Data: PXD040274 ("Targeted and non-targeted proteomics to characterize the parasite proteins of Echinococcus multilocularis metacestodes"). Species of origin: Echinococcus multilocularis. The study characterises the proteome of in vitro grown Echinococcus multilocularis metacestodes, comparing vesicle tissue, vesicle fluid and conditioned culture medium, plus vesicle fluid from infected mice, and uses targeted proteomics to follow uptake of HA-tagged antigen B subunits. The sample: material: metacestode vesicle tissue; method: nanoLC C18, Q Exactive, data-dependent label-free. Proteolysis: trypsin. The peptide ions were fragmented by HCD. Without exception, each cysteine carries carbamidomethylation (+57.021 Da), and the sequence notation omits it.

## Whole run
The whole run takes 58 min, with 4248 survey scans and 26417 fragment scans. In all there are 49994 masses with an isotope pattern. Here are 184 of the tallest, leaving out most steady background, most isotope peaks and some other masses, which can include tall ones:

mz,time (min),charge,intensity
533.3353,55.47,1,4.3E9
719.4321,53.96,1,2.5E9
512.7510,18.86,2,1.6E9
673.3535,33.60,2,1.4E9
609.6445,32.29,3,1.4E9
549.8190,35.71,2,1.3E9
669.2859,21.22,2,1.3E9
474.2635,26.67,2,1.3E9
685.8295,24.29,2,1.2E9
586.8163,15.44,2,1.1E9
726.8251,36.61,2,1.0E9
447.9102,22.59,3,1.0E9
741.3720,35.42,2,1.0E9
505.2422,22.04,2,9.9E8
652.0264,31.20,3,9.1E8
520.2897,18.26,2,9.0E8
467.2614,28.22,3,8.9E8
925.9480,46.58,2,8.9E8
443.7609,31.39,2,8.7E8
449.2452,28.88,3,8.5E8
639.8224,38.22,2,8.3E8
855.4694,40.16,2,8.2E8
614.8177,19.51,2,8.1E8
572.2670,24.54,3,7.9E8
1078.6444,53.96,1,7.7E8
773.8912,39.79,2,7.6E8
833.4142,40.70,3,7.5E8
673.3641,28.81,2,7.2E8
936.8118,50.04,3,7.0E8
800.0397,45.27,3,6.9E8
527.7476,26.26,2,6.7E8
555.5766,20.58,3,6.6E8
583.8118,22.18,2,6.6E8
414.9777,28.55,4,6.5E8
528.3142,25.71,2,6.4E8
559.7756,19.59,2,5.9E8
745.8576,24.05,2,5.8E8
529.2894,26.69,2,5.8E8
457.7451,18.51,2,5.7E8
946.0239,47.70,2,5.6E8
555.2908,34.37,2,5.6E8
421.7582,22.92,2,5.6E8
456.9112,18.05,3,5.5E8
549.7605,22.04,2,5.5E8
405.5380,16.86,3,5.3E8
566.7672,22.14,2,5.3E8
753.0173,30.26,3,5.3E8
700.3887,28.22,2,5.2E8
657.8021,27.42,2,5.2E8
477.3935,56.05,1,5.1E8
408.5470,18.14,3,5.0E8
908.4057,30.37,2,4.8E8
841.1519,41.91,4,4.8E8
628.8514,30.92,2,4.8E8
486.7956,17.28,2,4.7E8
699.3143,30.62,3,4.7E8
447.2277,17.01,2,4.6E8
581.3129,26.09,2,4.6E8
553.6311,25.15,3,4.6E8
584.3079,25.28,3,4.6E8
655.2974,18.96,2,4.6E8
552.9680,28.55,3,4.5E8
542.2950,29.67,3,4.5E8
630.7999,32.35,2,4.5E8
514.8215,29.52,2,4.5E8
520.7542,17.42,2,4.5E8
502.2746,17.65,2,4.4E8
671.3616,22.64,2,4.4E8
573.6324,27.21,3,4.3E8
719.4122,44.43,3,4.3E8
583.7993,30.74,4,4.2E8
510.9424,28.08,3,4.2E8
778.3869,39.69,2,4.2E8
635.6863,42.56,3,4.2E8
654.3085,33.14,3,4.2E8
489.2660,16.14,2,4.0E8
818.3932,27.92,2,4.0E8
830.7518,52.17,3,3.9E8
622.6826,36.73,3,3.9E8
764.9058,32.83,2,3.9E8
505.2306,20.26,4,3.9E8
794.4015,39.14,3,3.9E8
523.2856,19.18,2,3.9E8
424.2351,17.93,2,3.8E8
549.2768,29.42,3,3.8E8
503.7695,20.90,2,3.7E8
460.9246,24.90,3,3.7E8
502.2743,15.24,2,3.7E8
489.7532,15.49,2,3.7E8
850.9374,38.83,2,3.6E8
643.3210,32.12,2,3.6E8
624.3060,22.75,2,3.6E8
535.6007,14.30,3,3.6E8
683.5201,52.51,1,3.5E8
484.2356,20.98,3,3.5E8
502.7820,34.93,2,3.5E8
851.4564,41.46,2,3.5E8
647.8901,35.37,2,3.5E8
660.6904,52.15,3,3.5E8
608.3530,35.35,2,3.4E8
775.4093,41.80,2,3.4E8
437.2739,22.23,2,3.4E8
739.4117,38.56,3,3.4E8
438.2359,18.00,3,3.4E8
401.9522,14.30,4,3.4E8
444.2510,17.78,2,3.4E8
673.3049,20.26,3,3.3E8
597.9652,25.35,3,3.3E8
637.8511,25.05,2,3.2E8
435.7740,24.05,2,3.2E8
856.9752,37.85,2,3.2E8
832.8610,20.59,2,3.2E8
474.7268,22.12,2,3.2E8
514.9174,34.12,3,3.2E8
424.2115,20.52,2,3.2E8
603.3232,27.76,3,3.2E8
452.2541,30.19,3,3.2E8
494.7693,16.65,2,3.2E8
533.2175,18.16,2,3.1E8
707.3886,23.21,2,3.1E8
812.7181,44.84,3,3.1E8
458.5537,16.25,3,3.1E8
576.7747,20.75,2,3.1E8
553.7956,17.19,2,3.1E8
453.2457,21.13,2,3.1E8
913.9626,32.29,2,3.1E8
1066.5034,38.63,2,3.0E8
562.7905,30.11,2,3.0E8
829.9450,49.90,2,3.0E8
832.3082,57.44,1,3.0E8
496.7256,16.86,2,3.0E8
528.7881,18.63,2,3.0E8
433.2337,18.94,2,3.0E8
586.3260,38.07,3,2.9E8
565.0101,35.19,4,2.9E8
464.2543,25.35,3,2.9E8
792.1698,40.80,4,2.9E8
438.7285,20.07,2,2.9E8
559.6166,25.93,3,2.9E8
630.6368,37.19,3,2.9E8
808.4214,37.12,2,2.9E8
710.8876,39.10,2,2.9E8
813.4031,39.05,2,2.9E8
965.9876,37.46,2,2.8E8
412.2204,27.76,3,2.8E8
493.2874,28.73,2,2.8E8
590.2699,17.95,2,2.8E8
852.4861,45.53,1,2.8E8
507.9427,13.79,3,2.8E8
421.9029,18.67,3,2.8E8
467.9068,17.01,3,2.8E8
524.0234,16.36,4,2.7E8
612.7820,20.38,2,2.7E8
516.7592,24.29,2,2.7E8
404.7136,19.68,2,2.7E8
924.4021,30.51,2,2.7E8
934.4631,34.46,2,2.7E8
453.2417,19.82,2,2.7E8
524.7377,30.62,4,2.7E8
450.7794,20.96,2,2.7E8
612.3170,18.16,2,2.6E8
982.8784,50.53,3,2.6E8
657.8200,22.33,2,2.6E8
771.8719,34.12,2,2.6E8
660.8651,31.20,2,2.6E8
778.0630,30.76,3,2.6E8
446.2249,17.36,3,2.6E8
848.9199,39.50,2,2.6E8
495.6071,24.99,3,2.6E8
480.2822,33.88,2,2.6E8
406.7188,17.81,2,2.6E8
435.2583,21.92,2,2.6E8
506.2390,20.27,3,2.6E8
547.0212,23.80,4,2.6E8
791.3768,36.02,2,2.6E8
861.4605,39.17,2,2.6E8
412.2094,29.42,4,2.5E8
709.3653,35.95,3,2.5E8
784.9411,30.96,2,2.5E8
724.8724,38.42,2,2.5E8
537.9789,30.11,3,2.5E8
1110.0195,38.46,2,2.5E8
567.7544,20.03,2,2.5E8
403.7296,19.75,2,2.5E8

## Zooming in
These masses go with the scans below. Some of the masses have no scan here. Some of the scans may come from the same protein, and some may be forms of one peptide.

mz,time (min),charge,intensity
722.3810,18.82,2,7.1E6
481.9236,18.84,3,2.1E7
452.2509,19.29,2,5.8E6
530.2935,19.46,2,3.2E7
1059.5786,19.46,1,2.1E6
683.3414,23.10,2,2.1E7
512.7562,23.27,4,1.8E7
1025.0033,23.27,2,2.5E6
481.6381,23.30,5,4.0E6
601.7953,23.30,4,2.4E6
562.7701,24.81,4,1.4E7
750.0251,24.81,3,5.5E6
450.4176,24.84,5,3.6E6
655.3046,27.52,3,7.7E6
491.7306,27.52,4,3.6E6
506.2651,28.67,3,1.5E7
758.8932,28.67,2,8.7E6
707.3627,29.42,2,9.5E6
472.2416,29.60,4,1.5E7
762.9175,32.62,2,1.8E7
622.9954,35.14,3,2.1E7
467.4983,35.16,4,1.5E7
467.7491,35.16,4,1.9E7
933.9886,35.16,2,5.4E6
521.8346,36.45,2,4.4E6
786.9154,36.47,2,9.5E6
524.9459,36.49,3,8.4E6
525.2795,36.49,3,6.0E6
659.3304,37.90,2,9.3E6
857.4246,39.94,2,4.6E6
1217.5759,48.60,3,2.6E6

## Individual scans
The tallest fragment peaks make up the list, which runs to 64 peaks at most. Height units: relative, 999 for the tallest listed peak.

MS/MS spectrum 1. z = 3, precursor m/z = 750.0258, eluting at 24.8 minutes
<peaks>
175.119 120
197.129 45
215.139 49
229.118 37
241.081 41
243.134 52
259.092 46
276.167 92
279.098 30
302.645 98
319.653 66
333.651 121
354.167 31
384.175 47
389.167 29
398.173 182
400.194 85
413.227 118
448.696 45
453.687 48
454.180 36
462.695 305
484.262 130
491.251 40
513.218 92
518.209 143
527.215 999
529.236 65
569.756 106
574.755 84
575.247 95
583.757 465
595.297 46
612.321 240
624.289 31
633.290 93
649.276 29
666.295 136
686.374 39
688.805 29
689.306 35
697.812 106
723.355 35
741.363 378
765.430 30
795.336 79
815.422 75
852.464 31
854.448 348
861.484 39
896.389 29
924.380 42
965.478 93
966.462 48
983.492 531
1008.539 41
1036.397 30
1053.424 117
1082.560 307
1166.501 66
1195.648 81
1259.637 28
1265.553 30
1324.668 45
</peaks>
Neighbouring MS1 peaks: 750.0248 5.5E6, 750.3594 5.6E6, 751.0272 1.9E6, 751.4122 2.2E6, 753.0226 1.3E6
Matched peaks:
175.119,y1 +R
276.167,y2 +T
413.227,y3 +H
484.262,y4 +A
612.321,y5 +Q
741.363,y6 +E
854.448,y7 +L
983.492,y8 +E
1082.560,y9 +V
1195.648,y10 +L
400.194,b3 +QRD
529.236,b4 +E
666.295,b5 +H
333.651,b5²⁺
795.336,b6 +E
398.173,b6²⁺
924.380,b7 +E
462.695,b7²⁺
1053.424,b8 +E
527.215,b8²⁺
1166.501,b9 +L
583.757,b9²⁺
633.290,b10²⁺ +V
697.812,b11²⁺ +E
595.297,y5-NH3
723.355,y6-H2O
965.478,y8-H2O
966.462,y8-NH3
389.167,b6-H2O²⁺
453.687,b7-H2O²⁺
454.180,b7-NH3²⁺
1036.397,b8-NH3
518.209,b8-H2O²⁺
574.755,b9-H2O²⁺
575.247,b9-NH3²⁺
624.289,b10-H2O²⁺
688.805,b11-H2O²⁺
689.306,b11-NH3²⁺
896.389,a7
215.139,internal EL-CO
229.118,internal VE
241.081,internal EE-H2O
243.134,internal EL
259.092,internal EE
Rank 1: QRDEHEEELVELEQAHTR
Assignment confidence: 95%
Source protein: Nonmuscle myosin II heavy chain (EmuJ_000250300, A0A087W258)

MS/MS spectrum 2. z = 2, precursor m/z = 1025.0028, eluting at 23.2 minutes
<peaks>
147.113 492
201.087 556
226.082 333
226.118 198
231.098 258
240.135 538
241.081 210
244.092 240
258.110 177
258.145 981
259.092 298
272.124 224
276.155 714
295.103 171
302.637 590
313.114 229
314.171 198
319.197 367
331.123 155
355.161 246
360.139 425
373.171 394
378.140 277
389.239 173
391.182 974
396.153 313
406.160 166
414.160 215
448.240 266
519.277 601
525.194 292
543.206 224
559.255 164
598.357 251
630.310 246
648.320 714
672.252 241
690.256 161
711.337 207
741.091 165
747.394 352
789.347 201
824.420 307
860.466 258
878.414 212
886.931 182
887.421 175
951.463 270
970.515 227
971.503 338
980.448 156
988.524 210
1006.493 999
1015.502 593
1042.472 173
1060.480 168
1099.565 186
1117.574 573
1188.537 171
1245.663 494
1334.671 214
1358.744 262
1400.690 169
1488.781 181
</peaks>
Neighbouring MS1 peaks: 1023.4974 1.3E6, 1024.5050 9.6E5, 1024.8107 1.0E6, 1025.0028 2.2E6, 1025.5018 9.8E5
Matched peaks:
147.113,y1 +K
276.155,y2 +E
391.182,y3 +D
519.277,y4 +K
648.320,y5 +E
747.394,y6 +V
860.466,y7 +L
988.524,y8 +Q
1117.574,y9 +E
1245.663,y10 +K
1358.744,y11 +L
244.092,b2 +EN
331.123,b3 +S
690.256,b6 +TEE
1060.480,b9 +LKE
1188.537,b10 +Q
1400.690,b12 +LV
886.931,b15²⁺ +EKD
258.145,y2-H2O
373.171,y3-H2O
630.310,y5-H2O
970.515,y8-H2O
971.503,y8-NH3
1099.565,y9-H2O
226.082,b2-H2O
313.114,b3-H2O
414.160,b4-H2O
543.206,b5-H2O
672.252,b6-H2O
1042.472,b9-H2O
878.414,b15-NH3²⁺
1015.502,parent-H2O²⁺
231.098,internal TE
241.081,internal EE-H2O
258.110,internal EQ
259.092,internal EE
360.139,internal TEE
Rank 1: ENSTEELKEQLVEKDEK at M+1
Assignment confidence: 99%
Source protein: Nonmuscle myosin II heavy chain (EmuJ_000250300, A0A087W258)

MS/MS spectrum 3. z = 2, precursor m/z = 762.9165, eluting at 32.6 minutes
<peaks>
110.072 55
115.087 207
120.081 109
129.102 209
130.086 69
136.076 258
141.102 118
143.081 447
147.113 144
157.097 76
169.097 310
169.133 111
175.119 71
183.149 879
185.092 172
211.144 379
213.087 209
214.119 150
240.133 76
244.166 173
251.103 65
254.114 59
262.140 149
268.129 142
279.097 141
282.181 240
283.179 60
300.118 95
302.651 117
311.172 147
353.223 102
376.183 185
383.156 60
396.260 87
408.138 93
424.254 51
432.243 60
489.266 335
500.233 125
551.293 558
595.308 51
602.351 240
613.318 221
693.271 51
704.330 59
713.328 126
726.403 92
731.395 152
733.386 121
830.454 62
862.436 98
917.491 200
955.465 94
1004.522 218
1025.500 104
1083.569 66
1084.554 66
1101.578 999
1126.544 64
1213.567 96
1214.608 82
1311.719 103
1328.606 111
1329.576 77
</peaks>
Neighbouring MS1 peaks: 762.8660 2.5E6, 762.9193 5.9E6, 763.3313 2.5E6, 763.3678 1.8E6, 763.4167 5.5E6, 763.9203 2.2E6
Matched peaks:
147.113,y1 +K
262.140,y2 +D
376.183,y3 +N
489.266,y4 +I
602.351,y5 +L
731.395,y6 +E
830.454,y7 +V
917.491,y8 +S
1004.522,y9 +S
1101.578,y10 +P
551.293,y10²⁺
1311.719,y12 +PL
143.081,b2 +AA
214.119,b3 +A
311.172,b4 +P
424.254,b5 +L
129.102,y1-H2O
130.086,y1-NH3
1083.569,y10-H2O
1084.554,y10-NH3
115.087,a2
396.260,a5
141.102,internal AP-CO
157.097,internal PS-CO
169.097,internal AP
183.149,internal PL-CO
185.092,internal PS
211.144,internal PL
240.133,internal AAP
282.181,internal APL
500.233,internal PSSVE
613.318,internal PSSVEL
Rank 1: AAAPLPSSVELINDK
Assignment confidence: 99%
Source protein: Nonmuscle myosin II heavy chain (EmuJ_000250300, A0A087W258)

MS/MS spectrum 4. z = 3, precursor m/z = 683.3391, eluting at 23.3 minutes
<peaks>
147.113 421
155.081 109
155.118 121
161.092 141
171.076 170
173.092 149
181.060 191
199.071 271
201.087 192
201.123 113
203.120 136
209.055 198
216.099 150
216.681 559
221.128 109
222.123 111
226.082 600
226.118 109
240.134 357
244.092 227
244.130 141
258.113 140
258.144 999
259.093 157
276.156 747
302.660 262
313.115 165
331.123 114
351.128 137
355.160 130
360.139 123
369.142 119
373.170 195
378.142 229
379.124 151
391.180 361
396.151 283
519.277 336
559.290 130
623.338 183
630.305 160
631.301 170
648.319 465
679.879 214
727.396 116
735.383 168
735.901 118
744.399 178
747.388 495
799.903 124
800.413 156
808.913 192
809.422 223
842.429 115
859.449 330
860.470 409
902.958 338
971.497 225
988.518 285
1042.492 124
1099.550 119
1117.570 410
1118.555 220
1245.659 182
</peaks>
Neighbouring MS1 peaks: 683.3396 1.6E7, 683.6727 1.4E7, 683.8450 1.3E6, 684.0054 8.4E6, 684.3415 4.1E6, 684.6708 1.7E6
Matched peaks:
147.113,y1 +K
276.156,y2 +E
391.180,y3 +D
519.277,y4 +K
648.319,y5 +E
747.388,y6 +V
860.470,y7 +L
988.518,y8 +Q
1117.570,y9 +E
559.290,y9²⁺
1245.659,y10 +K
623.338,y10²⁺
679.879,y11²⁺ +L
744.399,y12²⁺ +E
808.913,y13²⁺ +E
859.449,y14²⁺ +T
902.958,y15²⁺ +S
244.092,b2 +EN
331.123,b3 +S
258.144,y2-H2O
373.170,y3-H2O
630.305,y5-H2O
971.497,y8-NH3
1099.550,y9-H2O
800.413,y13-NH3²⁺
226.082,b2-H2O
313.115,b3-H2O
216.099,a2
244.130,internal KD
259.093,internal EE
360.139,internal TEE
Rank 1: ENSTEELKEQLVEKDEK
Assignment confidence: 99%
Source protein: Nonmuscle myosin II heavy chain (EmuJ_000250300, A0A087W258)

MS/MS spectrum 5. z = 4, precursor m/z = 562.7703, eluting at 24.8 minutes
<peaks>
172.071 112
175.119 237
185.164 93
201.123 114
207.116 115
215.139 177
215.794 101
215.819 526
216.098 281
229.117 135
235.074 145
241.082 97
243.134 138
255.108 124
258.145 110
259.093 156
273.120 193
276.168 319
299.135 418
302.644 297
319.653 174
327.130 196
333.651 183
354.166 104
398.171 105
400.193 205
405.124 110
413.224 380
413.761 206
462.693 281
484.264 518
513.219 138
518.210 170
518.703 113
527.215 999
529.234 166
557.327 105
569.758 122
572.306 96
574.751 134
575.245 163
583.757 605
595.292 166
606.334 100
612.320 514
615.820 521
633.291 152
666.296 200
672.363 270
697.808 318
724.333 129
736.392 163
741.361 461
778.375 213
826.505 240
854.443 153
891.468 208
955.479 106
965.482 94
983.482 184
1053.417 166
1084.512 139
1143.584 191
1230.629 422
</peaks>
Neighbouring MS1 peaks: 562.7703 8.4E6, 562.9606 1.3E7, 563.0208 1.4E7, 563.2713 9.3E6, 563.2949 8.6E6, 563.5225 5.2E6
The same neutral mass as scan 1, at another charge and at about the same time. Recurring here: that scan's y1, y2, y3, y4, y5, y6, y7 and y8.
Matched peaks:
175.119,y1 +R
276.168,y2 +T
413.224,y3 +H
207.116,y3²⁺
484.264,y4 +A
612.320,y5 +Q
741.361,y6 +E
854.443,y7 +L
983.482,y8 +E
400.193,b3 +QRD
529.234,b4 +E
666.296,b5 +H
333.651,b5²⁺
398.171,b6²⁺ +E
462.693,b7²⁺ +E
1053.417,b8 +E
527.215,b8²⁺
583.757,b9²⁺ +L
633.291,b10²⁺ +V
697.808,b11²⁺ +E
595.292,y5-NH3
724.333,y6-NH3
965.482,y8-H2O
518.210,b8-H2O²⁺
518.703,b8-NH3²⁺
574.751,b9-H2O²⁺
575.245,b9-NH3²⁺
201.123,internal VE-CO
215.139,internal EL-CO
229.117,internal VE
241.082,internal EE-H2O
243.134,internal EL
259.093,internal EE
Rank 1: QRDEHEEELVELEQAHTR
Assignment confidence: 99%
Source protein: Nonmuscle myosin II heavy chain (EmuJ_000250300, A0A087W258)

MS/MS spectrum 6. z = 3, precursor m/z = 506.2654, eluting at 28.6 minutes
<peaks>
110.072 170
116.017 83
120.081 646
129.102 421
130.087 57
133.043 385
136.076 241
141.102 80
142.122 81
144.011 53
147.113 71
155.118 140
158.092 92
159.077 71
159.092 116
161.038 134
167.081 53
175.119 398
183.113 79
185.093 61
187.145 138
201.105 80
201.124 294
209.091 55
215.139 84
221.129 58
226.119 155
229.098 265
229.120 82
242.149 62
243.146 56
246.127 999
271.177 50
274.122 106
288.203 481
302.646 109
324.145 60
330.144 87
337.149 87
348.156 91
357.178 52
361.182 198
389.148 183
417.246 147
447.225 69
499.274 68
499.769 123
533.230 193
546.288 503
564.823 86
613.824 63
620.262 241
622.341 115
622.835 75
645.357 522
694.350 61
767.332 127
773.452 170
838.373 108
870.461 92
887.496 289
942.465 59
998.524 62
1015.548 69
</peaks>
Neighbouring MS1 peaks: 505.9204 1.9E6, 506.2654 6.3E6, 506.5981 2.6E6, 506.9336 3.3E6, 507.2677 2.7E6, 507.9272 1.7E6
Matched peaks:
175.119,y1 +R
288.203,y2 +L
417.246,y3 +E
546.288,y4 +E
645.357,y5 +V
773.452,y6 +K
887.496,y7 +N
1015.548,y8 +Q
564.823,y9²⁺ +L
622.341,y10²⁺ +D
274.122,b2 +CL
389.148,b3 +D
158.092,y1-NH3
271.177,y2-NH3
870.461,y7-NH3
998.524,y8-NH3
499.274,y8-H2O²⁺
499.769,y8-NH3²⁺
613.824,y10-NH3²⁺
133.043,a1
246.127,a2
201.124,internal LD-CO
229.120,internal LD
242.149,internal LQ
243.146,internal NK
357.178,internal DLQ
Rank 1: CLDLQNKVEELR
Assignment confidence: 99%
Source protein: Nonmuscle myosin II heavy chain (EmuJ_000250300, A0A087W258)

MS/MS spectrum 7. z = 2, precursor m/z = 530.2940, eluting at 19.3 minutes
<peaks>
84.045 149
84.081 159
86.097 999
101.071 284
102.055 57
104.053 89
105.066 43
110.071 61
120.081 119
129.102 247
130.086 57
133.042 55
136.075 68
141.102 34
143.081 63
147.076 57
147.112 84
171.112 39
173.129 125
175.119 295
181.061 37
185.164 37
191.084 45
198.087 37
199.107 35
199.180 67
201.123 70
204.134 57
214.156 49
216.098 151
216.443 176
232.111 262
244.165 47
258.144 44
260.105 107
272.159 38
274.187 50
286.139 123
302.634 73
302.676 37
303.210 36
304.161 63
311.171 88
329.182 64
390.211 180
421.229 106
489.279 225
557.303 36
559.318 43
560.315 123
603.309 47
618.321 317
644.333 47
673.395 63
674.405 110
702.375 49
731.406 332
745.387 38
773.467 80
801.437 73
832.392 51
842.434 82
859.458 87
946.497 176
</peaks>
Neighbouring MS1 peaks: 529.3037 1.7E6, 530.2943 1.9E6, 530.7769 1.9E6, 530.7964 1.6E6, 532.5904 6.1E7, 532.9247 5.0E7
Matched peaks:
175.119,y1 +R
390.211,y3 +SQ
489.279,y4 +V
618.321,y5 +E
731.406,y6 +L
859.458,y7 +Q
946.497,y8 +S
201.123,b2 +IS
329.182,b3 +Q
842.434,y7-NH3
421.229,y7-H2O²⁺
311.171,b3-H2O
173.129,a2
198.087,internal SQ-H2O
216.098,internal SQ
84.045,imm. E-H2O
86.097,imm. L/I
101.071,imm. Q
102.055,imm. E
Rank 1: ISQLEVSQR
Assignment confidence: 98%
Source protein: Nonmuscle myosin II heavy chain (EmuJ_000250300, A0A087W258)

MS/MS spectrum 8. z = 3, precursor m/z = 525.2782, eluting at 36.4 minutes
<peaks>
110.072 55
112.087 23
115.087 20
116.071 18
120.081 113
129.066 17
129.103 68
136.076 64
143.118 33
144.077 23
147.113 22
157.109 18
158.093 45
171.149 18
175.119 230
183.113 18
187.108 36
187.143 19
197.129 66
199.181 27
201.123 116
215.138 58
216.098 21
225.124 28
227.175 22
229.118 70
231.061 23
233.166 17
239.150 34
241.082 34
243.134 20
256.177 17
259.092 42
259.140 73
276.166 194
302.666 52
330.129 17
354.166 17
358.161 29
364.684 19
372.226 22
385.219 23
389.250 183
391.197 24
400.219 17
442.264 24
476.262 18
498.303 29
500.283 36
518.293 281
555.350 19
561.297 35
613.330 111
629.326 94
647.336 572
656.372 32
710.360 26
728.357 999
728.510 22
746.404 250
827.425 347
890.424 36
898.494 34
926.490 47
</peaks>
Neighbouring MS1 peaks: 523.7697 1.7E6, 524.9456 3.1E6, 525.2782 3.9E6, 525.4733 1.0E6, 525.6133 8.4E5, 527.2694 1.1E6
Matched peaks:
175.119,y1 +R
276.166,y2 +T
389.250,y3 +L
518.293,y4 +E
647.336,y5 +E
746.404,y6 +V
256.177,b2 +VR
385.219,b3 +E
498.303,b4 +L
613.330,b5 +D
728.357,b6 +D
364.684,b6²⁺
827.425,b7 +V
926.490,b8 +V
157.109,y1-H2O
158.093,y1-NH3
259.140,y2-NH3
372.226,y3-NH3
500.283,y4-H2O
629.326,y5-H2O
239.150,b2-NH3
120.081,b2-NH3²⁺
898.494,a8
187.143,internal LT-CO
197.129,internal LT-H2O
201.123,internal LD-CO
215.138,internal LT
225.124,internal EL-H2O
229.118,internal LD
231.061,internal DD
241.082,internal EE-H2O
243.134,internal EL
259.092,internal EE
330.129,internal DDV
358.161,internal ELD
112.087,imm. R-NH3
Rank 1: VRELDDVVEELTR at M+1
Assignment confidence: 99%
Source protein: Nonmuscle myosin II heavy chain (EmuJ_000250300, A0A087W258)

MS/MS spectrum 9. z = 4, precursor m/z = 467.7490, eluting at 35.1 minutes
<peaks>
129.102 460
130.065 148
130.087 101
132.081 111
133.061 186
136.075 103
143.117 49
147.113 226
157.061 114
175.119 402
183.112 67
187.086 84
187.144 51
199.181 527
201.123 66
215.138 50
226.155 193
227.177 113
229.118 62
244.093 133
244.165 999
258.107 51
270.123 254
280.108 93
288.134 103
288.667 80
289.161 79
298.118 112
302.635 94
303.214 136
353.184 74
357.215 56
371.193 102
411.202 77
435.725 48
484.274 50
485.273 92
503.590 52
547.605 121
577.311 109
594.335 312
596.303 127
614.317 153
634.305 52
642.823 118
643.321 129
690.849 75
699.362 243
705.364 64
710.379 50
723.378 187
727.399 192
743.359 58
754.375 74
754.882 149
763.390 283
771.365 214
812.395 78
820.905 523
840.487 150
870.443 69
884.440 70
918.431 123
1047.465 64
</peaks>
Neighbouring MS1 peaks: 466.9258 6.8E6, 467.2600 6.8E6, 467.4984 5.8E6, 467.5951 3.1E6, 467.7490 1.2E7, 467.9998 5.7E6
Matched peaks:
175.119,y1 +R
303.214,y2 +K
594.335,y4 +QY
723.378,y5 +E
870.443,y6 +F
435.725,y6²⁺
642.823,y9²⁺ +REE
699.362,y10²⁺ +I
763.390,y11²⁺ +Q
820.905,y12²⁺ +D
547.605,y12³⁺
227.177,b2 +LL
577.311,y4-NH3
289.161,y4-NH3²⁺
705.364,y5-H2O
353.184,y5-H2O²⁺
634.305,y9-NH3²⁺
690.849,y10-NH3²⁺
754.882,y11-NH3²⁺
812.395,y12-NH3²⁺
199.181,a2
201.123,internal LD-CO
229.118,internal LD
244.093,internal DQ
258.107,internal EQ
136.075,imm. Y
643.321,y9²⁺ iso1
Rank 1: LLDQIREEFEQYKR at M+1
Assignment confidence: 99%
Source protein: Nonmuscle myosin II heavy chain (EmuJ_000250300, A0A087W258)

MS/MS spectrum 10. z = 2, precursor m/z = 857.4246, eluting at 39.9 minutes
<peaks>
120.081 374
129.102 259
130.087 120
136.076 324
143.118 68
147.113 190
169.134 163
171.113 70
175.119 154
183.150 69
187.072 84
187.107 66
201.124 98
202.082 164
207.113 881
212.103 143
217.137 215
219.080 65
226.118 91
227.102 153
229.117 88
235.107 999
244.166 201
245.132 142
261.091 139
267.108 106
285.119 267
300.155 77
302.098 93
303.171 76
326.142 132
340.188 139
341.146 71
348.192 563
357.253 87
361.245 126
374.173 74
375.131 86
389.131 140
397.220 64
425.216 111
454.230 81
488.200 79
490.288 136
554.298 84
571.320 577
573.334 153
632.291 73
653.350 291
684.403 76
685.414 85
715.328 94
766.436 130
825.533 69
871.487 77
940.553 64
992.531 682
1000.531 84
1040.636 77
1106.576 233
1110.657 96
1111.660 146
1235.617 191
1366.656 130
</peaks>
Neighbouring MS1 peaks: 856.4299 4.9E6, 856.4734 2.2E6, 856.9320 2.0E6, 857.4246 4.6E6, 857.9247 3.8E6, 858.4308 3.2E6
Matched peaks:
147.113,y1 +K
361.245,y3 +TL
490.288,y4 +E
653.350,y5 +Y
766.436,y6 +I
992.531,y8 +PE
1106.576,y9 +N
1235.617,y10 +E
1366.656,y11 +M
235.107,b2 +SF
348.192,b3 +L
129.102,y1-H2O
130.087,y1-NH3
207.113,a2
212.103,internal NP
217.137,internal LM-CO
227.102,internal PE
245.132,internal LM
261.091,internal ME
340.188,internal PEI
341.146,internal ENP
374.173,internal LME
375.131,internal MEN
454.230,internal NPEI
632.291,internal PEIYE
120.081,imm. F
136.076,imm. Y
Rank 1: SFLMENPEIYETLK
Assignment confidence: 99%
Source protein: Nonmuscle myosin II heavy chain (EmuJ_000250300, A0A087W258)

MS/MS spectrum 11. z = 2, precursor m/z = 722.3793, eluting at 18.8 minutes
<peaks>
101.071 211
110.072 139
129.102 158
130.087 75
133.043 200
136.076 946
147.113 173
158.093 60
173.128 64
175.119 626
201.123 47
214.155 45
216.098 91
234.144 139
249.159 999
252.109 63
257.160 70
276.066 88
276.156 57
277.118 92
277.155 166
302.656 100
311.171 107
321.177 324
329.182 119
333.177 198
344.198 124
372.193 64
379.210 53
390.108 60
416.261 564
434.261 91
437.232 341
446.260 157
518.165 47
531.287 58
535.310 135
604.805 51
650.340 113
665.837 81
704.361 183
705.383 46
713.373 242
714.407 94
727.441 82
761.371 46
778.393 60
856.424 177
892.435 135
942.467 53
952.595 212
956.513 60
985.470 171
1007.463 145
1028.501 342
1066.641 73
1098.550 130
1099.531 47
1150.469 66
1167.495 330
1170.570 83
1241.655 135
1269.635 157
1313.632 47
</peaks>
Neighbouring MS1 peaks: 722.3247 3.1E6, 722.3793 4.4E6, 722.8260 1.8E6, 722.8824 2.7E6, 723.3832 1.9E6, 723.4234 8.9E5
Matched peaks:
175.119,y1 +R
416.261,y4 +AAV
531.287,y5 +D
344.198,y6²⁺ +R
437.232,y8²⁺ +GE
665.837,y12²⁺
201.123,b2 +IS
329.182,b3 +Q
1028.501,b9
1099.531,b10 +A
1170.570,b11 +A
1269.635,b12 +V
158.093,y1-NH3
257.160,y2-NH3
856.424,y8-NH3
985.470,y9-NH3
1098.550,y10-NH3
1313.632,y12-NH3
311.171,b3-H2O
173.128,a2
1241.655,a12
713.373,parent-H2O²⁺
101.071,imm. Q
Rank 1: ISQLEGERDAAVR
Assignment confidence: 99%
Source protein: Nonmuscle myosin II heavy chain (EmuJ_000250300, A0A087W258)
Looks chimeric with: YICDNQDTISSK (2+), giving y1 147.113, y2 234.144, b2 277.155, y3 321.177, y4 434.261, y5 535.310, y7 778.393, y8 892.435, y9 1007.463, y10 1167.495

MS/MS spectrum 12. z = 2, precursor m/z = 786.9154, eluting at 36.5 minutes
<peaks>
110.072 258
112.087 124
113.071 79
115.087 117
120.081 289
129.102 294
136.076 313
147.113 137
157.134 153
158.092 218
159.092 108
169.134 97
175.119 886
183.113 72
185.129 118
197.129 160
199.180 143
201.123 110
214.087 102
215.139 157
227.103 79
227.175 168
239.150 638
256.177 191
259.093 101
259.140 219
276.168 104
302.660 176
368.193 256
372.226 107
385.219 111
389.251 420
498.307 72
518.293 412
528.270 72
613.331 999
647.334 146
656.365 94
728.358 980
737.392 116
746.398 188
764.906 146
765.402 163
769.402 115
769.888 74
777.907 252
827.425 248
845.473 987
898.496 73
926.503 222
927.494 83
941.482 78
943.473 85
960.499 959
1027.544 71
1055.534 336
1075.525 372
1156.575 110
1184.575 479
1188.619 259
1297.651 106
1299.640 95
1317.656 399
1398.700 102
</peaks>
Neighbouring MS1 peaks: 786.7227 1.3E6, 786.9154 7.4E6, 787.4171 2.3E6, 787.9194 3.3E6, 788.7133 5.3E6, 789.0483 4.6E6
Matched peaks:
175.119,y1 +R
276.168,y2 +T
389.251,y3 +L
518.293,y4 +E
647.334,y5 +E
746.398,y6 +V
845.473,y7 +V
960.499,y8 +D
1075.525,y9 +D
1188.619,y10 +L
1317.656,y11 +E
737.392,y12²⁺ +R
256.177,b2 +VR
385.219,b3 +E
498.307,b4 +L
613.331,b5 +D
728.358,b6 +D
827.425,b7 +V
926.503,b8 +V
1055.534,b9 +E
528.270,b9²⁺
1184.575,b10 +E
1297.651,b11 +L
1398.700,b12 +T
158.092,y1-NH3
259.140,y2-NH3
372.226,y3-NH3
943.473,y8-NH3
1299.640,y11-H2O
239.150,b2-NH3
368.193,b3-NH3
898.496,a8
1027.544,a9
777.907,parent-H2O²⁺
197.129,internal LT-H2O
215.139,internal LT
259.093,internal EE
112.087,imm. R-NH3
Rank 1: VRELDDVVEELTR
Assignment confidence: 99%
Source protein: Nonmuscle myosin II heavy chain (EmuJ_000250300, A0A087W258)

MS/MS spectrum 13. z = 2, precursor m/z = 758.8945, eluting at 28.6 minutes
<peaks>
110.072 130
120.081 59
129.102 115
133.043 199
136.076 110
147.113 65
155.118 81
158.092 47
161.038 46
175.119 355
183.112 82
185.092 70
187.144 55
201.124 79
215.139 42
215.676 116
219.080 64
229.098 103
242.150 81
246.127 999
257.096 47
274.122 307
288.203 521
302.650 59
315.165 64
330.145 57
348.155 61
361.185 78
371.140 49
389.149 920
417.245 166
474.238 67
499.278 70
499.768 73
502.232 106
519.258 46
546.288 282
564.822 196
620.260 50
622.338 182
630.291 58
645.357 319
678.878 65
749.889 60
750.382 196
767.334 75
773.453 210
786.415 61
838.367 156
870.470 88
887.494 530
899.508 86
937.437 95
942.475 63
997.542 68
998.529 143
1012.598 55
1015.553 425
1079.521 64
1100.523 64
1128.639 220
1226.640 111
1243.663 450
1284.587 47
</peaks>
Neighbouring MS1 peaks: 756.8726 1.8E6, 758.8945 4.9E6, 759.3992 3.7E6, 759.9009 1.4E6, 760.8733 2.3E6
The same neutral mass as scan 6, in a different charge state and at about the same time. Shared peaks include scan 6's y3, y4, y5, y6, y7, y8, y9²⁺ and y10²⁺.
Matched peaks:
175.119,y1 +R
288.203,y2 +L
417.245,y3 +E
546.288,y4 +E
645.357,y5 +V
773.453,y6 +K
887.494,y7 +N
1015.553,y8 +Q
1128.639,y9 +L
564.822,y9²⁺
1243.663,y10 +D
622.338,y10²⁺
678.878,y11²⁺ +L
274.122,b2 +CL
389.149,b3 +D
502.232,b4 +L
630.291,b5 +Q
158.092,y1-NH3
870.470,y7-NH3
997.542,y8-H2O
998.529,y8-NH3
499.278,y8-H2O²⁺
499.768,y8-NH3²⁺
1226.640,y10-NH3
371.140,b3-H2O
133.043,a1
246.127,a2
474.238,a4
749.889,parent-H2O²⁺
750.382,parent-NH3²⁺
242.150,internal LQ
Rank 1: CLDLQNKVEELR
Assignment confidence: 99%
Source protein: Nonmuscle myosin II heavy chain (EmuJ_000250300, A0A087W258)

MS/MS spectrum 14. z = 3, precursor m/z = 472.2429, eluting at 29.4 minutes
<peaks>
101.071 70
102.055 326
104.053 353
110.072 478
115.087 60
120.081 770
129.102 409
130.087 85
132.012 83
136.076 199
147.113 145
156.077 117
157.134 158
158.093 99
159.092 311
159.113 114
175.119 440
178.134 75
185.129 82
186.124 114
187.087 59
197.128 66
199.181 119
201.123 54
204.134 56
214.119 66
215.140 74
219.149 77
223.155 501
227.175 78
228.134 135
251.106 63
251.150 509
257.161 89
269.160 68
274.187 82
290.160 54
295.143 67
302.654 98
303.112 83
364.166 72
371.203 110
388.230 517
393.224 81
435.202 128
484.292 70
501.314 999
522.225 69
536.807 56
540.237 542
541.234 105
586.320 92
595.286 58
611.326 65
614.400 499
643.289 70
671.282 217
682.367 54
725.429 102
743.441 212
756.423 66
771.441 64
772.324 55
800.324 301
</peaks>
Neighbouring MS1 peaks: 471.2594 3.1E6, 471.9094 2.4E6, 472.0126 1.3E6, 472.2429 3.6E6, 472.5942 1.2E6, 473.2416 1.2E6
Matched peaks:
175.119,y1 +R
274.187,y2 +V
388.230,y3 +N
501.314,y4 +L
614.400,y5 +I
743.441,y6 +E
251.150,b2 +HI
540.237,b5 +SSD
671.282,b6 +M
800.324,b7 +E
158.093,y1-NH3
257.161,y2-NH3
371.203,y3-NH3
484.292,y4-NH3
725.429,y6-H2O
522.225,b5-H2O
223.155,a2
643.289,a6
772.324,a7
186.124,internal NV-CO
199.181,internal IL-CO
201.123,internal IS
214.119,internal NV
227.175,internal IL
228.134,internal LN
102.055,imm. E
104.053,imm. M
110.072,imm. H
Rank 1: HISSDMEILNVR at M+1
Assignment confidence: 99%
Source protein: Nonmuscle myosin II heavy chain (EmuJ_000250300, A0A087W258)

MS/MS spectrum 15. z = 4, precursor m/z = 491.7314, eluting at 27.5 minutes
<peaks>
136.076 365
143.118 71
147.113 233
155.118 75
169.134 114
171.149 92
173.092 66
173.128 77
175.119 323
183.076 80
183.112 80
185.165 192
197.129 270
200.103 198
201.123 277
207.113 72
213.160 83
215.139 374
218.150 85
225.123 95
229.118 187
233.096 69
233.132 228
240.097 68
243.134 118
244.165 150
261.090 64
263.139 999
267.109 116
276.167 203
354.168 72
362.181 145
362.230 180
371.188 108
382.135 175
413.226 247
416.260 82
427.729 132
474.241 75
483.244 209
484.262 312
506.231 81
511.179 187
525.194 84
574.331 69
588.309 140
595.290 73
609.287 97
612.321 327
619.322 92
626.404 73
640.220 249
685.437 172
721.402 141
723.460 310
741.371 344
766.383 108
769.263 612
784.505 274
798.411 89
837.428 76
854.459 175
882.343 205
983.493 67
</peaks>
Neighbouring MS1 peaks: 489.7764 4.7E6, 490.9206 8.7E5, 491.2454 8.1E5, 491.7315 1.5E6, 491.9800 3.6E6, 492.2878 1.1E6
Relative to scan 5, this peptide measures about 284.16 Da lighter. Shared peaks include scan 5's y2, y3, y3²⁺, y4, y5, y6, y7 and y8. Moved by the same mass: scan 5's b5 to 382.135 (b3 here), b8 to 769.263 (b6 here).
Matched peaks:
175.119,y1 +R
276.167,y2 +T
413.226,y3 +H
207.113,y3²⁺
484.262,y4 +A
612.321,y5 +Q
741.371,y6 +E
371.188,y6²⁺
854.459,y7 +L
427.729,y7²⁺
983.493,y8 +E
382.135,b3 +DEH
511.179,b4 +E
640.220,b5 +E
769.263,b6 +E
882.343,b7 +L
595.290,y5-NH3
362.181,y6-H2O²⁺
837.428,y7-NH3
483.244,y8-H2O²⁺
525.194,internal EHEE
Rank 1: DEHEEELVELEQAHTR
Assignment confidence: 99%
Source protein: Nonmuscle myosin II heavy chain (EmuJ_000250300, A0A087W258)

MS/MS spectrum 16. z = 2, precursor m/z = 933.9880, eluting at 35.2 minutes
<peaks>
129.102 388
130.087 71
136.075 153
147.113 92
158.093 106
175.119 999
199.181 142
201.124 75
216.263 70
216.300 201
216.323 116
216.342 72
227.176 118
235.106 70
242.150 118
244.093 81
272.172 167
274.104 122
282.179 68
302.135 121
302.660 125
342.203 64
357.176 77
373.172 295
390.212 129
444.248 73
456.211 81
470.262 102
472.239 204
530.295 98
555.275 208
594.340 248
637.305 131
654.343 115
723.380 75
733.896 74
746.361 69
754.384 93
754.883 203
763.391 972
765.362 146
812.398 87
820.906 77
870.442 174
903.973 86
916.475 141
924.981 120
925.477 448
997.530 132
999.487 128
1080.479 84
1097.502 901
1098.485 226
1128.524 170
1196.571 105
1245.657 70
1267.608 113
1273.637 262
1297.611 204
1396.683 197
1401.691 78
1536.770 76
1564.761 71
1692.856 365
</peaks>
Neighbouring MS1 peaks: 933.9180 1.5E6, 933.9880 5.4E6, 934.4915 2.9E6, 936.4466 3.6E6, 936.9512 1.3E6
Matched peaks:
175.119,y1 +R
594.340,y4 +QYK
723.380,y5 +E
870.442,y6 +F
999.487,y7 +E
1128.524,y8 +E
763.391,y11²⁺ +QIR
820.906,y12²⁺ +D
227.176,b2 +LL
342.203,b3 +D
470.262,b4 +Q
997.530,b8
1273.637,b10 +FE
1401.691,b11 +Q
1564.761,b12 +Y
1692.856,b13 +K
158.093,y1-NH3
1267.608,y9-NH3
754.384,y11-H2O²⁺
754.883,y11-NH3²⁺
812.398,y12-NH3²⁺
199.181,a2
1536.770,a12
924.981,parent-H2O²⁺
925.477,parent-NH3²⁺
242.150,internal QI
244.093,internal DQ
357.176,internal LDQ
136.075,imm. Y
Rank 1: LLDQIREEFEQYKR
Assignment confidence: 99%
Source protein: Nonmuscle myosin II heavy chain (EmuJ_000250300, A0A087W258)

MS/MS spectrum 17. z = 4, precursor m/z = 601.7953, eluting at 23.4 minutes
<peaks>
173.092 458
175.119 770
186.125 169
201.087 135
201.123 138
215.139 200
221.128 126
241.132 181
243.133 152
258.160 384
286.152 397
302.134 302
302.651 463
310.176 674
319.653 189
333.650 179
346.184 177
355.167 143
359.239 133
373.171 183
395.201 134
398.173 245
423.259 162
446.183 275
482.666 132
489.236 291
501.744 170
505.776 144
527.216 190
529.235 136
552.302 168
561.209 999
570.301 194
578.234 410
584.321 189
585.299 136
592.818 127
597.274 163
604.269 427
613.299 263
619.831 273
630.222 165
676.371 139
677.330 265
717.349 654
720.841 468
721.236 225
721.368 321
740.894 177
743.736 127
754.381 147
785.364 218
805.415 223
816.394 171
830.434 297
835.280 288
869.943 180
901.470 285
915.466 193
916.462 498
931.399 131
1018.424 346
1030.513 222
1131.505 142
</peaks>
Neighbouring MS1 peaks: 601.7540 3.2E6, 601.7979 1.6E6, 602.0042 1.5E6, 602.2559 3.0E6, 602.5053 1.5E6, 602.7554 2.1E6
Against scan 1, the neutral mass is about 156.10 Da heavier. Shared peaks include that scan's b4, b5²⁺, b6²⁺, b8²⁺ and y1.
Matched peaks:
175.119,y1 +R
505.776,y8²⁺
570.301,y9²⁺ +E
619.831,y10²⁺ +V
676.371,y11²⁺ +L
740.894,y12²⁺ +E
805.415,y13²⁺ +E
869.943,y14²⁺ +E
529.235,b4
333.650,b5²⁺ +H
398.173,b6²⁺ +E
527.216,b8²⁺ +EE
552.302,y4-NH3
Rank 1: QRDEHEEELVELEQAHTRR
Assignment confidence: 99%
Source protein: Nonmuscle myosin II heavy chain (EmuJ_000250300, A0A087W258)
Looks chimeric with: RECDCNESQAREDAMEIYK (4+), giving b2 286.152, y2 310.176, y3 423.259, b3 446.183, b4 561.209, b5 721.236, y6 754.381, b6 835.280

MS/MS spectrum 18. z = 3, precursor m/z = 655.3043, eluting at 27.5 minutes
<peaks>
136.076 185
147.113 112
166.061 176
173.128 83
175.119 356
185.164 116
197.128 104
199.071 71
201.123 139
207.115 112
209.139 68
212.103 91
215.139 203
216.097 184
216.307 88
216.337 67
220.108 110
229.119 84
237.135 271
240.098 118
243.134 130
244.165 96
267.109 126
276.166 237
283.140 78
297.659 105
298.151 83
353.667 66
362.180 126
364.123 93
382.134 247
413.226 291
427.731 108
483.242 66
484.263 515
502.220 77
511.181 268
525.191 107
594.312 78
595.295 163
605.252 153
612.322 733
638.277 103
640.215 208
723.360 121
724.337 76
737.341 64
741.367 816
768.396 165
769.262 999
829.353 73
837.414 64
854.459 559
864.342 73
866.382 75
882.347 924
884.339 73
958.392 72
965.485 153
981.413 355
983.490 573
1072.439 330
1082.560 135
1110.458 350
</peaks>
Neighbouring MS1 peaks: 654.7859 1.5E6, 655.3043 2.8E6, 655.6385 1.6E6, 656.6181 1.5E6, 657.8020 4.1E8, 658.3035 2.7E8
Same neutral mass as scan 15, in a different charge state and at about the same time. The peaks in common include scan 15's y2, y3, y3²⁺, y4, y5, y6, y7²⁺ and y8.
Matched peaks:
175.119,y1 +R
276.166,y2 +T
413.226,y3 +H
207.115,y3²⁺
484.263,y4 +A
612.322,y5 +Q
741.367,y6 +E
427.731,y7²⁺ +L
983.490,y8 +E
1082.560,y9 +V
382.134,b3 +DEH
511.181,b4 +E
640.215,b5 +E
769.262,b6 +E
882.347,b7 +L
981.413,b8 +V
1110.458,b9 +E
594.312,y5-H2O
595.295,y5-NH3
297.659,y5-H2O²⁺
298.151,y5-NH3²⁺
723.360,y6-H2O
724.337,y6-NH3
362.180,y6-H2O²⁺
837.414,y7-NH3
965.485,y8-H2O
483.242,y8-H2O²⁺
364.123,b3-H2O
864.342,b7-H2O
201.123,internal VE-CO
215.139,internal EL-CO
229.119,internal VE
243.134,internal EL
267.109,internal EH
525.191,internal EHEE
Rank 1: DEHEEELVELEQAHTR
Assignment confidence: 99%
Source protein: Nonmuscle myosin II heavy chain (EmuJ_000250300, A0A087W258)

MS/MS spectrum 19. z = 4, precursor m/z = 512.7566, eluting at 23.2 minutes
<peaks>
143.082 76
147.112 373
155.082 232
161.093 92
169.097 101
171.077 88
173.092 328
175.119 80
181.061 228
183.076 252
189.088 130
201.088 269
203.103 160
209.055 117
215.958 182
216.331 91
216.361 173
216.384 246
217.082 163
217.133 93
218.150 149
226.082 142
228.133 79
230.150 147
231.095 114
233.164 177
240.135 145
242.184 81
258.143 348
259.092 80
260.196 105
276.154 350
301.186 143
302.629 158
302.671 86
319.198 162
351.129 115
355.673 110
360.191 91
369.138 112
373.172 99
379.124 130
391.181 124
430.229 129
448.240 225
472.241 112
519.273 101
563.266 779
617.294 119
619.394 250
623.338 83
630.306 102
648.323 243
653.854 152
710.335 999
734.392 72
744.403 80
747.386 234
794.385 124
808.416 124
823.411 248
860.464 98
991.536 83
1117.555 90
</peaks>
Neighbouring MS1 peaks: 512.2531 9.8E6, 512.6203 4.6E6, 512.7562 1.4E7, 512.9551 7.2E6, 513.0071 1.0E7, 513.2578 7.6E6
The same neutral mass as scan 4, at another charge and at about the same time. The peaks in common include scan 4's y3, y4, y5, y6, y7, y9, y10²⁺ and y12²⁺.
Matched peaks:
147.112,y1 +K
276.154,y2 +E
391.181,y3 +D
519.273,y4 +K
648.323,y5 +E
747.386,y6 +V
860.464,y7 +L
1117.555,y9 +EQ
623.338,y10²⁺ +K
744.403,y12²⁺ +EL
430.229,y14⁴⁺ +TE
258.143,y2-H2O
373.172,y3-H2O
630.306,y5-H2O
226.082,b2-H2O
472.241,internal VEKD
Rank 1: ENSTEELKEQLVEKDEK
Assignment confidence: 99%
Source protein: Nonmuscle myosin II heavy chain (EmuJ_000250300, A0A087W258)

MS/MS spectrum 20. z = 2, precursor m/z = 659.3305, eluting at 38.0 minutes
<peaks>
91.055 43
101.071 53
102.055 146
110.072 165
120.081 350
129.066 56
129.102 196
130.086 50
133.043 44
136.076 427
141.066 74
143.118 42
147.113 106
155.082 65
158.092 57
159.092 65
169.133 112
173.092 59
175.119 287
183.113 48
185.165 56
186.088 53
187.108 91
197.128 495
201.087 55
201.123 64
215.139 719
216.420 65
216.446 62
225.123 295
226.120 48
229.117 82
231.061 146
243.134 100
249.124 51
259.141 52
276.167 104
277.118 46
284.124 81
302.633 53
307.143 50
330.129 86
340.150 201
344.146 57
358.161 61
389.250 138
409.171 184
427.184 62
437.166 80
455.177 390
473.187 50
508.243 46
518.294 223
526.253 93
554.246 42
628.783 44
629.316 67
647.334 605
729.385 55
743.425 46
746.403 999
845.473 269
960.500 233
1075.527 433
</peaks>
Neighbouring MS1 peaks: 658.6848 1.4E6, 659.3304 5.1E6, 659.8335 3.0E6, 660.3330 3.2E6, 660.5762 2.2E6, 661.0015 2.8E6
Relative to scan 12, this peptide measures about 255.17 Da lighter. The peaks in common include that scan's y2, y3, y4, y5, y6, y7, y8 and y9. Shifted by that mass: scan 12's b4 to 243.134 (b2 here), b5 to 358.161 (b3 here), b6 to 473.187 (b4 here).
Matched peaks:
175.119,y1 +R
276.167,y2 +T
389.250,y3 +L
518.294,y4 +E
647.334,y5 +E
746.403,y6 +V
845.473,y7 +V
960.500,y8 +D
1075.527,y9 +D
243.134,b2 +EL
358.161,b3 +D
473.187,b4 +D
158.092,y1-NH3
259.141,y2-NH3
225.123,b2-H2O
340.150,b3-H2O
455.177,b4-H2O
554.246,b5-H2O
102.055,a1
215.139,a2
201.123,internal LD-CO
229.117,internal LD
231.061,internal DD
330.129,internal DDV
344.146,internal LDD
Rank 1: ELDDVVEELTR
Assignment confidence: 99%
Source protein: Nonmuscle myosin II heavy chain (EmuJ_000250300, A0A087W258)

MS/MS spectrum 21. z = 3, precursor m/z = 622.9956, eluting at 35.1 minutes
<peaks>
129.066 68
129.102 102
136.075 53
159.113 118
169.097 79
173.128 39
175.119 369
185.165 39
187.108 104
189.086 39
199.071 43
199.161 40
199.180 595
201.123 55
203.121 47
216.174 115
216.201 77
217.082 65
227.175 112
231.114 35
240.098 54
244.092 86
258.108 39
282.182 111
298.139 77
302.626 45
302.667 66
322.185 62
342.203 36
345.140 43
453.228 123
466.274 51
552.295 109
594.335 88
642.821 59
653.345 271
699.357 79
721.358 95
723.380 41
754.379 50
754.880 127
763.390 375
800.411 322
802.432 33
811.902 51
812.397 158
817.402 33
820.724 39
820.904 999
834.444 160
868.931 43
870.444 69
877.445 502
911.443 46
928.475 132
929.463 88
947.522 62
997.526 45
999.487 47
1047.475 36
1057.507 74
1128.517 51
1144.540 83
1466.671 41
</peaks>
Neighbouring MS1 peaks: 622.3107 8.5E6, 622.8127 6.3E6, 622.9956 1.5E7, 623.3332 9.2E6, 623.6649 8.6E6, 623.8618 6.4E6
The same neutral mass as scan 16, at another charge and at about the same time. Recurring here: that scan's y1, y4, y5, y6, y7, y8, y11²⁺ and y12²⁺.
Matched peaks:
175.119,y1 +R
466.274,y3 +YK
594.335,y4 +Q
723.380,y5 +E
870.444,y6 +F
999.487,y7 +E
1128.517,y8 +E
642.821,y9²⁺ +R
699.357,y10²⁺ +I
763.390,y11²⁺ +Q
820.904,y12²⁺ +D
877.445,y13²⁺ +L
227.175,b2 +LL
342.203,b3 +D
997.526,b8
754.379,y11-H2O²⁺
754.880,y11-NH3²⁺
811.902,y12-H2O²⁺
812.397,y12-NH3²⁺
868.931,y13-NH3²⁺
453.228,b4-NH3
199.180,a2
240.098,internal EQ-H2O
244.092,internal DQ
258.108,internal EQ
136.075,imm. Y
Rank 1: LLDQIREEFEQYKR
Assignment confidence: 99%
Source protein: Nonmuscle myosin II heavy chain (EmuJ_000250300, A0A087W258)
Looks chimeric with: VSEQFTVMFR (2+), giving b2 187.108, y2 322.185, y4 552.295, y5 653.345, y6 800.411, y7 928.475, y8 1057.507, y9 1144.540

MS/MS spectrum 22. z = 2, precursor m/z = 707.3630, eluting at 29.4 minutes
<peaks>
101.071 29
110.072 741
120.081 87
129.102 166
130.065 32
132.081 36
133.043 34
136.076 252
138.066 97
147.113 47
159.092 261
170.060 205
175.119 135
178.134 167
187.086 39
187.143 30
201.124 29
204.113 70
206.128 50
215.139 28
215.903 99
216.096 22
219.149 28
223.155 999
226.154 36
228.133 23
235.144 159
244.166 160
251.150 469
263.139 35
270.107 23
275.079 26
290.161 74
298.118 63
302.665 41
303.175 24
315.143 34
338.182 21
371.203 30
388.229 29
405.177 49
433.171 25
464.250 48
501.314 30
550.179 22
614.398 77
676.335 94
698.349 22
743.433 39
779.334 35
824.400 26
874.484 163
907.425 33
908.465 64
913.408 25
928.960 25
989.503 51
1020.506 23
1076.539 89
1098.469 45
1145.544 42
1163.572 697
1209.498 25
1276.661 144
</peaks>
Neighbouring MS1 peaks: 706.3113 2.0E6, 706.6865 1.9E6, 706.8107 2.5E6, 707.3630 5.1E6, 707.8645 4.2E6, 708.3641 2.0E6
Matched peaks:
175.119,y1 +R
388.229,y3 +NV
501.314,y4 +L
614.398,y5 +I
743.433,y6 +E
874.484,y7 +M
989.503,y8 +D
1076.539,y9 +S
1163.572,y10 +S
1276.661,y11 +I
251.150,b2 +HI
338.182,b3 +S
913.408,b8
371.203,y3-NH3
223.155,a2
698.349,parent-H2O²⁺
201.124,internal IS
228.133,internal LN
110.072,imm. H
Rank 1: HISSDMEILNVR
Assignment confidence: 99%
Source protein: Nonmuscle myosin II heavy chain (EmuJ_000250300, A0A087W258)

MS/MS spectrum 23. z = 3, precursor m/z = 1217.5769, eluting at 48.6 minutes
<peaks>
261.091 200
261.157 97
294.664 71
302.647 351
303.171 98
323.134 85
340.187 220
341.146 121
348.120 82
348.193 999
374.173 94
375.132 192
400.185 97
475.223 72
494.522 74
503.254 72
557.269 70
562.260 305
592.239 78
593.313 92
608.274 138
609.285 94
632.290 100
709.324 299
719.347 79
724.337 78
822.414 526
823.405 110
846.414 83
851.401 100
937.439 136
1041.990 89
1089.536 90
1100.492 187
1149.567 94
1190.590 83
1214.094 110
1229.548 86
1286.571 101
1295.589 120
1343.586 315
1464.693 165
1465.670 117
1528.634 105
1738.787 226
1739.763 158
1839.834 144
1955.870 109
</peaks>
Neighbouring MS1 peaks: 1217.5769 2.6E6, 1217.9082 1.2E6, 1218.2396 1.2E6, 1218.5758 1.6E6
Matched peaks:
475.223,y4
562.260,y5 +S
709.324,y6 +F
822.414,y7 +I
937.439,y8 +D
1100.492,y9 +Y
1229.548,y10 +E
1286.571,y11 +G
1343.586,y12 +G
1738.787,y16
1839.834,y17 +T
1041.990,y19²⁺ +KD
1464.693,y26²⁺
348.193,b3 +SFL
608.274,b5 +ME
1089.536,y20-H2O²⁺
261.091,internal ME
323.134,internal ENP-H2O
340.187,internal PEI
341.146,internal ENP
374.173,internal LME
375.132,internal MEN
632.290,internal PEIYE
Rank 1: SFLMENPEIYETLKDTPLGQGGEYDIFSANDR at M+1
Assignment confidence: 90%
Source protein: Nonmuscle myosin II heavy chain (EmuJ_000250300, A0A087W258)

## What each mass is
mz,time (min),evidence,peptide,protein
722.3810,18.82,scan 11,ISQLEGERDAAVR,Nonmuscle myosin II heavy chain (A0A087W258)
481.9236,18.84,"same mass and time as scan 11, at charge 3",ISQLEGERDAAVR,Nonmuscle myosin II heavy chain (A0A087W258)
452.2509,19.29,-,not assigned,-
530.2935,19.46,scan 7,ISQLEVSQR,Nonmuscle myosin II heavy chain (A0A087W258)
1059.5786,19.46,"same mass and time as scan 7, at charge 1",ISQLEVSQR,Nonmuscle myosin II heavy chain (A0A087W258)
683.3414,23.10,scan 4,ENSTEELKEQLVEKDEK,Nonmuscle myosin II heavy chain (A0A087W258)
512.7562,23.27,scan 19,ENSTEELKEQLVEKDEK,Nonmuscle myosin II heavy chain (A0A087W258)
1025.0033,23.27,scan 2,ENSTEELKEQLVEKDEK at M+1,Nonmuscle myosin II heavy chain (A0A087W258)
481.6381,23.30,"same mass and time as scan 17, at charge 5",QRDEHEEELVELEQAHTRR,Nonmuscle myosin II heavy chain (A0A087W258)
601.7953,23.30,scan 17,QRDEHEEELVELEQAHTRR,Nonmuscle myosin II heavy chain (A0A087W258)
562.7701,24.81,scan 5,QRDEHEEELVELEQAHTR,Nonmuscle myosin II heavy chain (A0A087W258)
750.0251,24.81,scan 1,QRDEHEEELVELEQAHTR,Nonmuscle myosin II heavy chain (A0A087W258)
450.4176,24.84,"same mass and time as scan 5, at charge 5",QRDEHEEELVELEQAHTR,Nonmuscle myosin II heavy chain (A0A087W258)
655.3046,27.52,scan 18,DEHEEELVELEQAHTR,Nonmuscle myosin II heavy chain (A0A087W258)
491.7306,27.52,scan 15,DEHEEELVELEQAHTR,Nonmuscle myosin II heavy chain (A0A087W258)
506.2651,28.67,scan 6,CLDLQNKVEELR,Nonmuscle myosin II heavy chain (A0A087W258)
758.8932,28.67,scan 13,CLDLQNKVEELR,Nonmuscle myosin II heavy chain (A0A087W258)
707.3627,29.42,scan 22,HISSDMEILNVR,Nonmuscle myosin II heavy chain (A0A087W258)
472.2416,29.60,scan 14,HISSDMEILNVR at M+1,Nonmuscle myosin II heavy chain (A0A087W258)
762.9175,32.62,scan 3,AAAPLPSSVELINDK,Nonmuscle myosin II heavy chain (A0A087W258)
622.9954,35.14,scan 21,LLDQIREEFEQYKR,Nonmuscle myosin II heavy chain (A0A087W258)
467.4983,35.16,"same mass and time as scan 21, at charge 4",LLDQIREEFEQYKR,Nonmuscle myosin II heavy chain (A0A087W258)
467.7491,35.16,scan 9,LLDQIREEFEQYKR at M+1,Nonmuscle myosin II heavy chain (A0A087W258)
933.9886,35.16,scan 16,LLDQIREEFEQYKR,Nonmuscle myosin II heavy chain (A0A087W258)
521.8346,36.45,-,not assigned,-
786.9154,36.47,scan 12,VRELDDVVEELTR,Nonmuscle myosin II heavy chain (A0A087W258)
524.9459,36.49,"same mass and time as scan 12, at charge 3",VRELDDVVEELTR,Nonmuscle myosin II heavy chain (A0A087W258)
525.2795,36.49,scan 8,VRELDDVVEELTR at M+1,Nonmuscle myosin II heavy chain (A0A087W258)
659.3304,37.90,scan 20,ELDDVVEELTR,Nonmuscle myosin II heavy chain (A0A087W258)
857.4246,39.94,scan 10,SFLMENPEIYETLK,Nonmuscle myosin II heavy chain (A0A087W258)
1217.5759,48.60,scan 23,SFLMENPEIYETLKDTPLGQGGEYDIFSANDR at M+1,Nonmuscle myosin II heavy chain (A0A087W258)

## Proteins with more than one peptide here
- Scans 1, 2, 3, 4, 5, 6, 7, 8, 9, 10, 11, 12, 13, 14, 15, 16, 17, 18, 19, 20, 21, 22 and 23: 14 peptides of Nonmuscle myosin II heavy chain (EmuJ_000250300, A0A087W258). These scans cover residues 508-522, 538-569, 648-679, 688-699, 731-782 and 811-823 of its 1109 residues.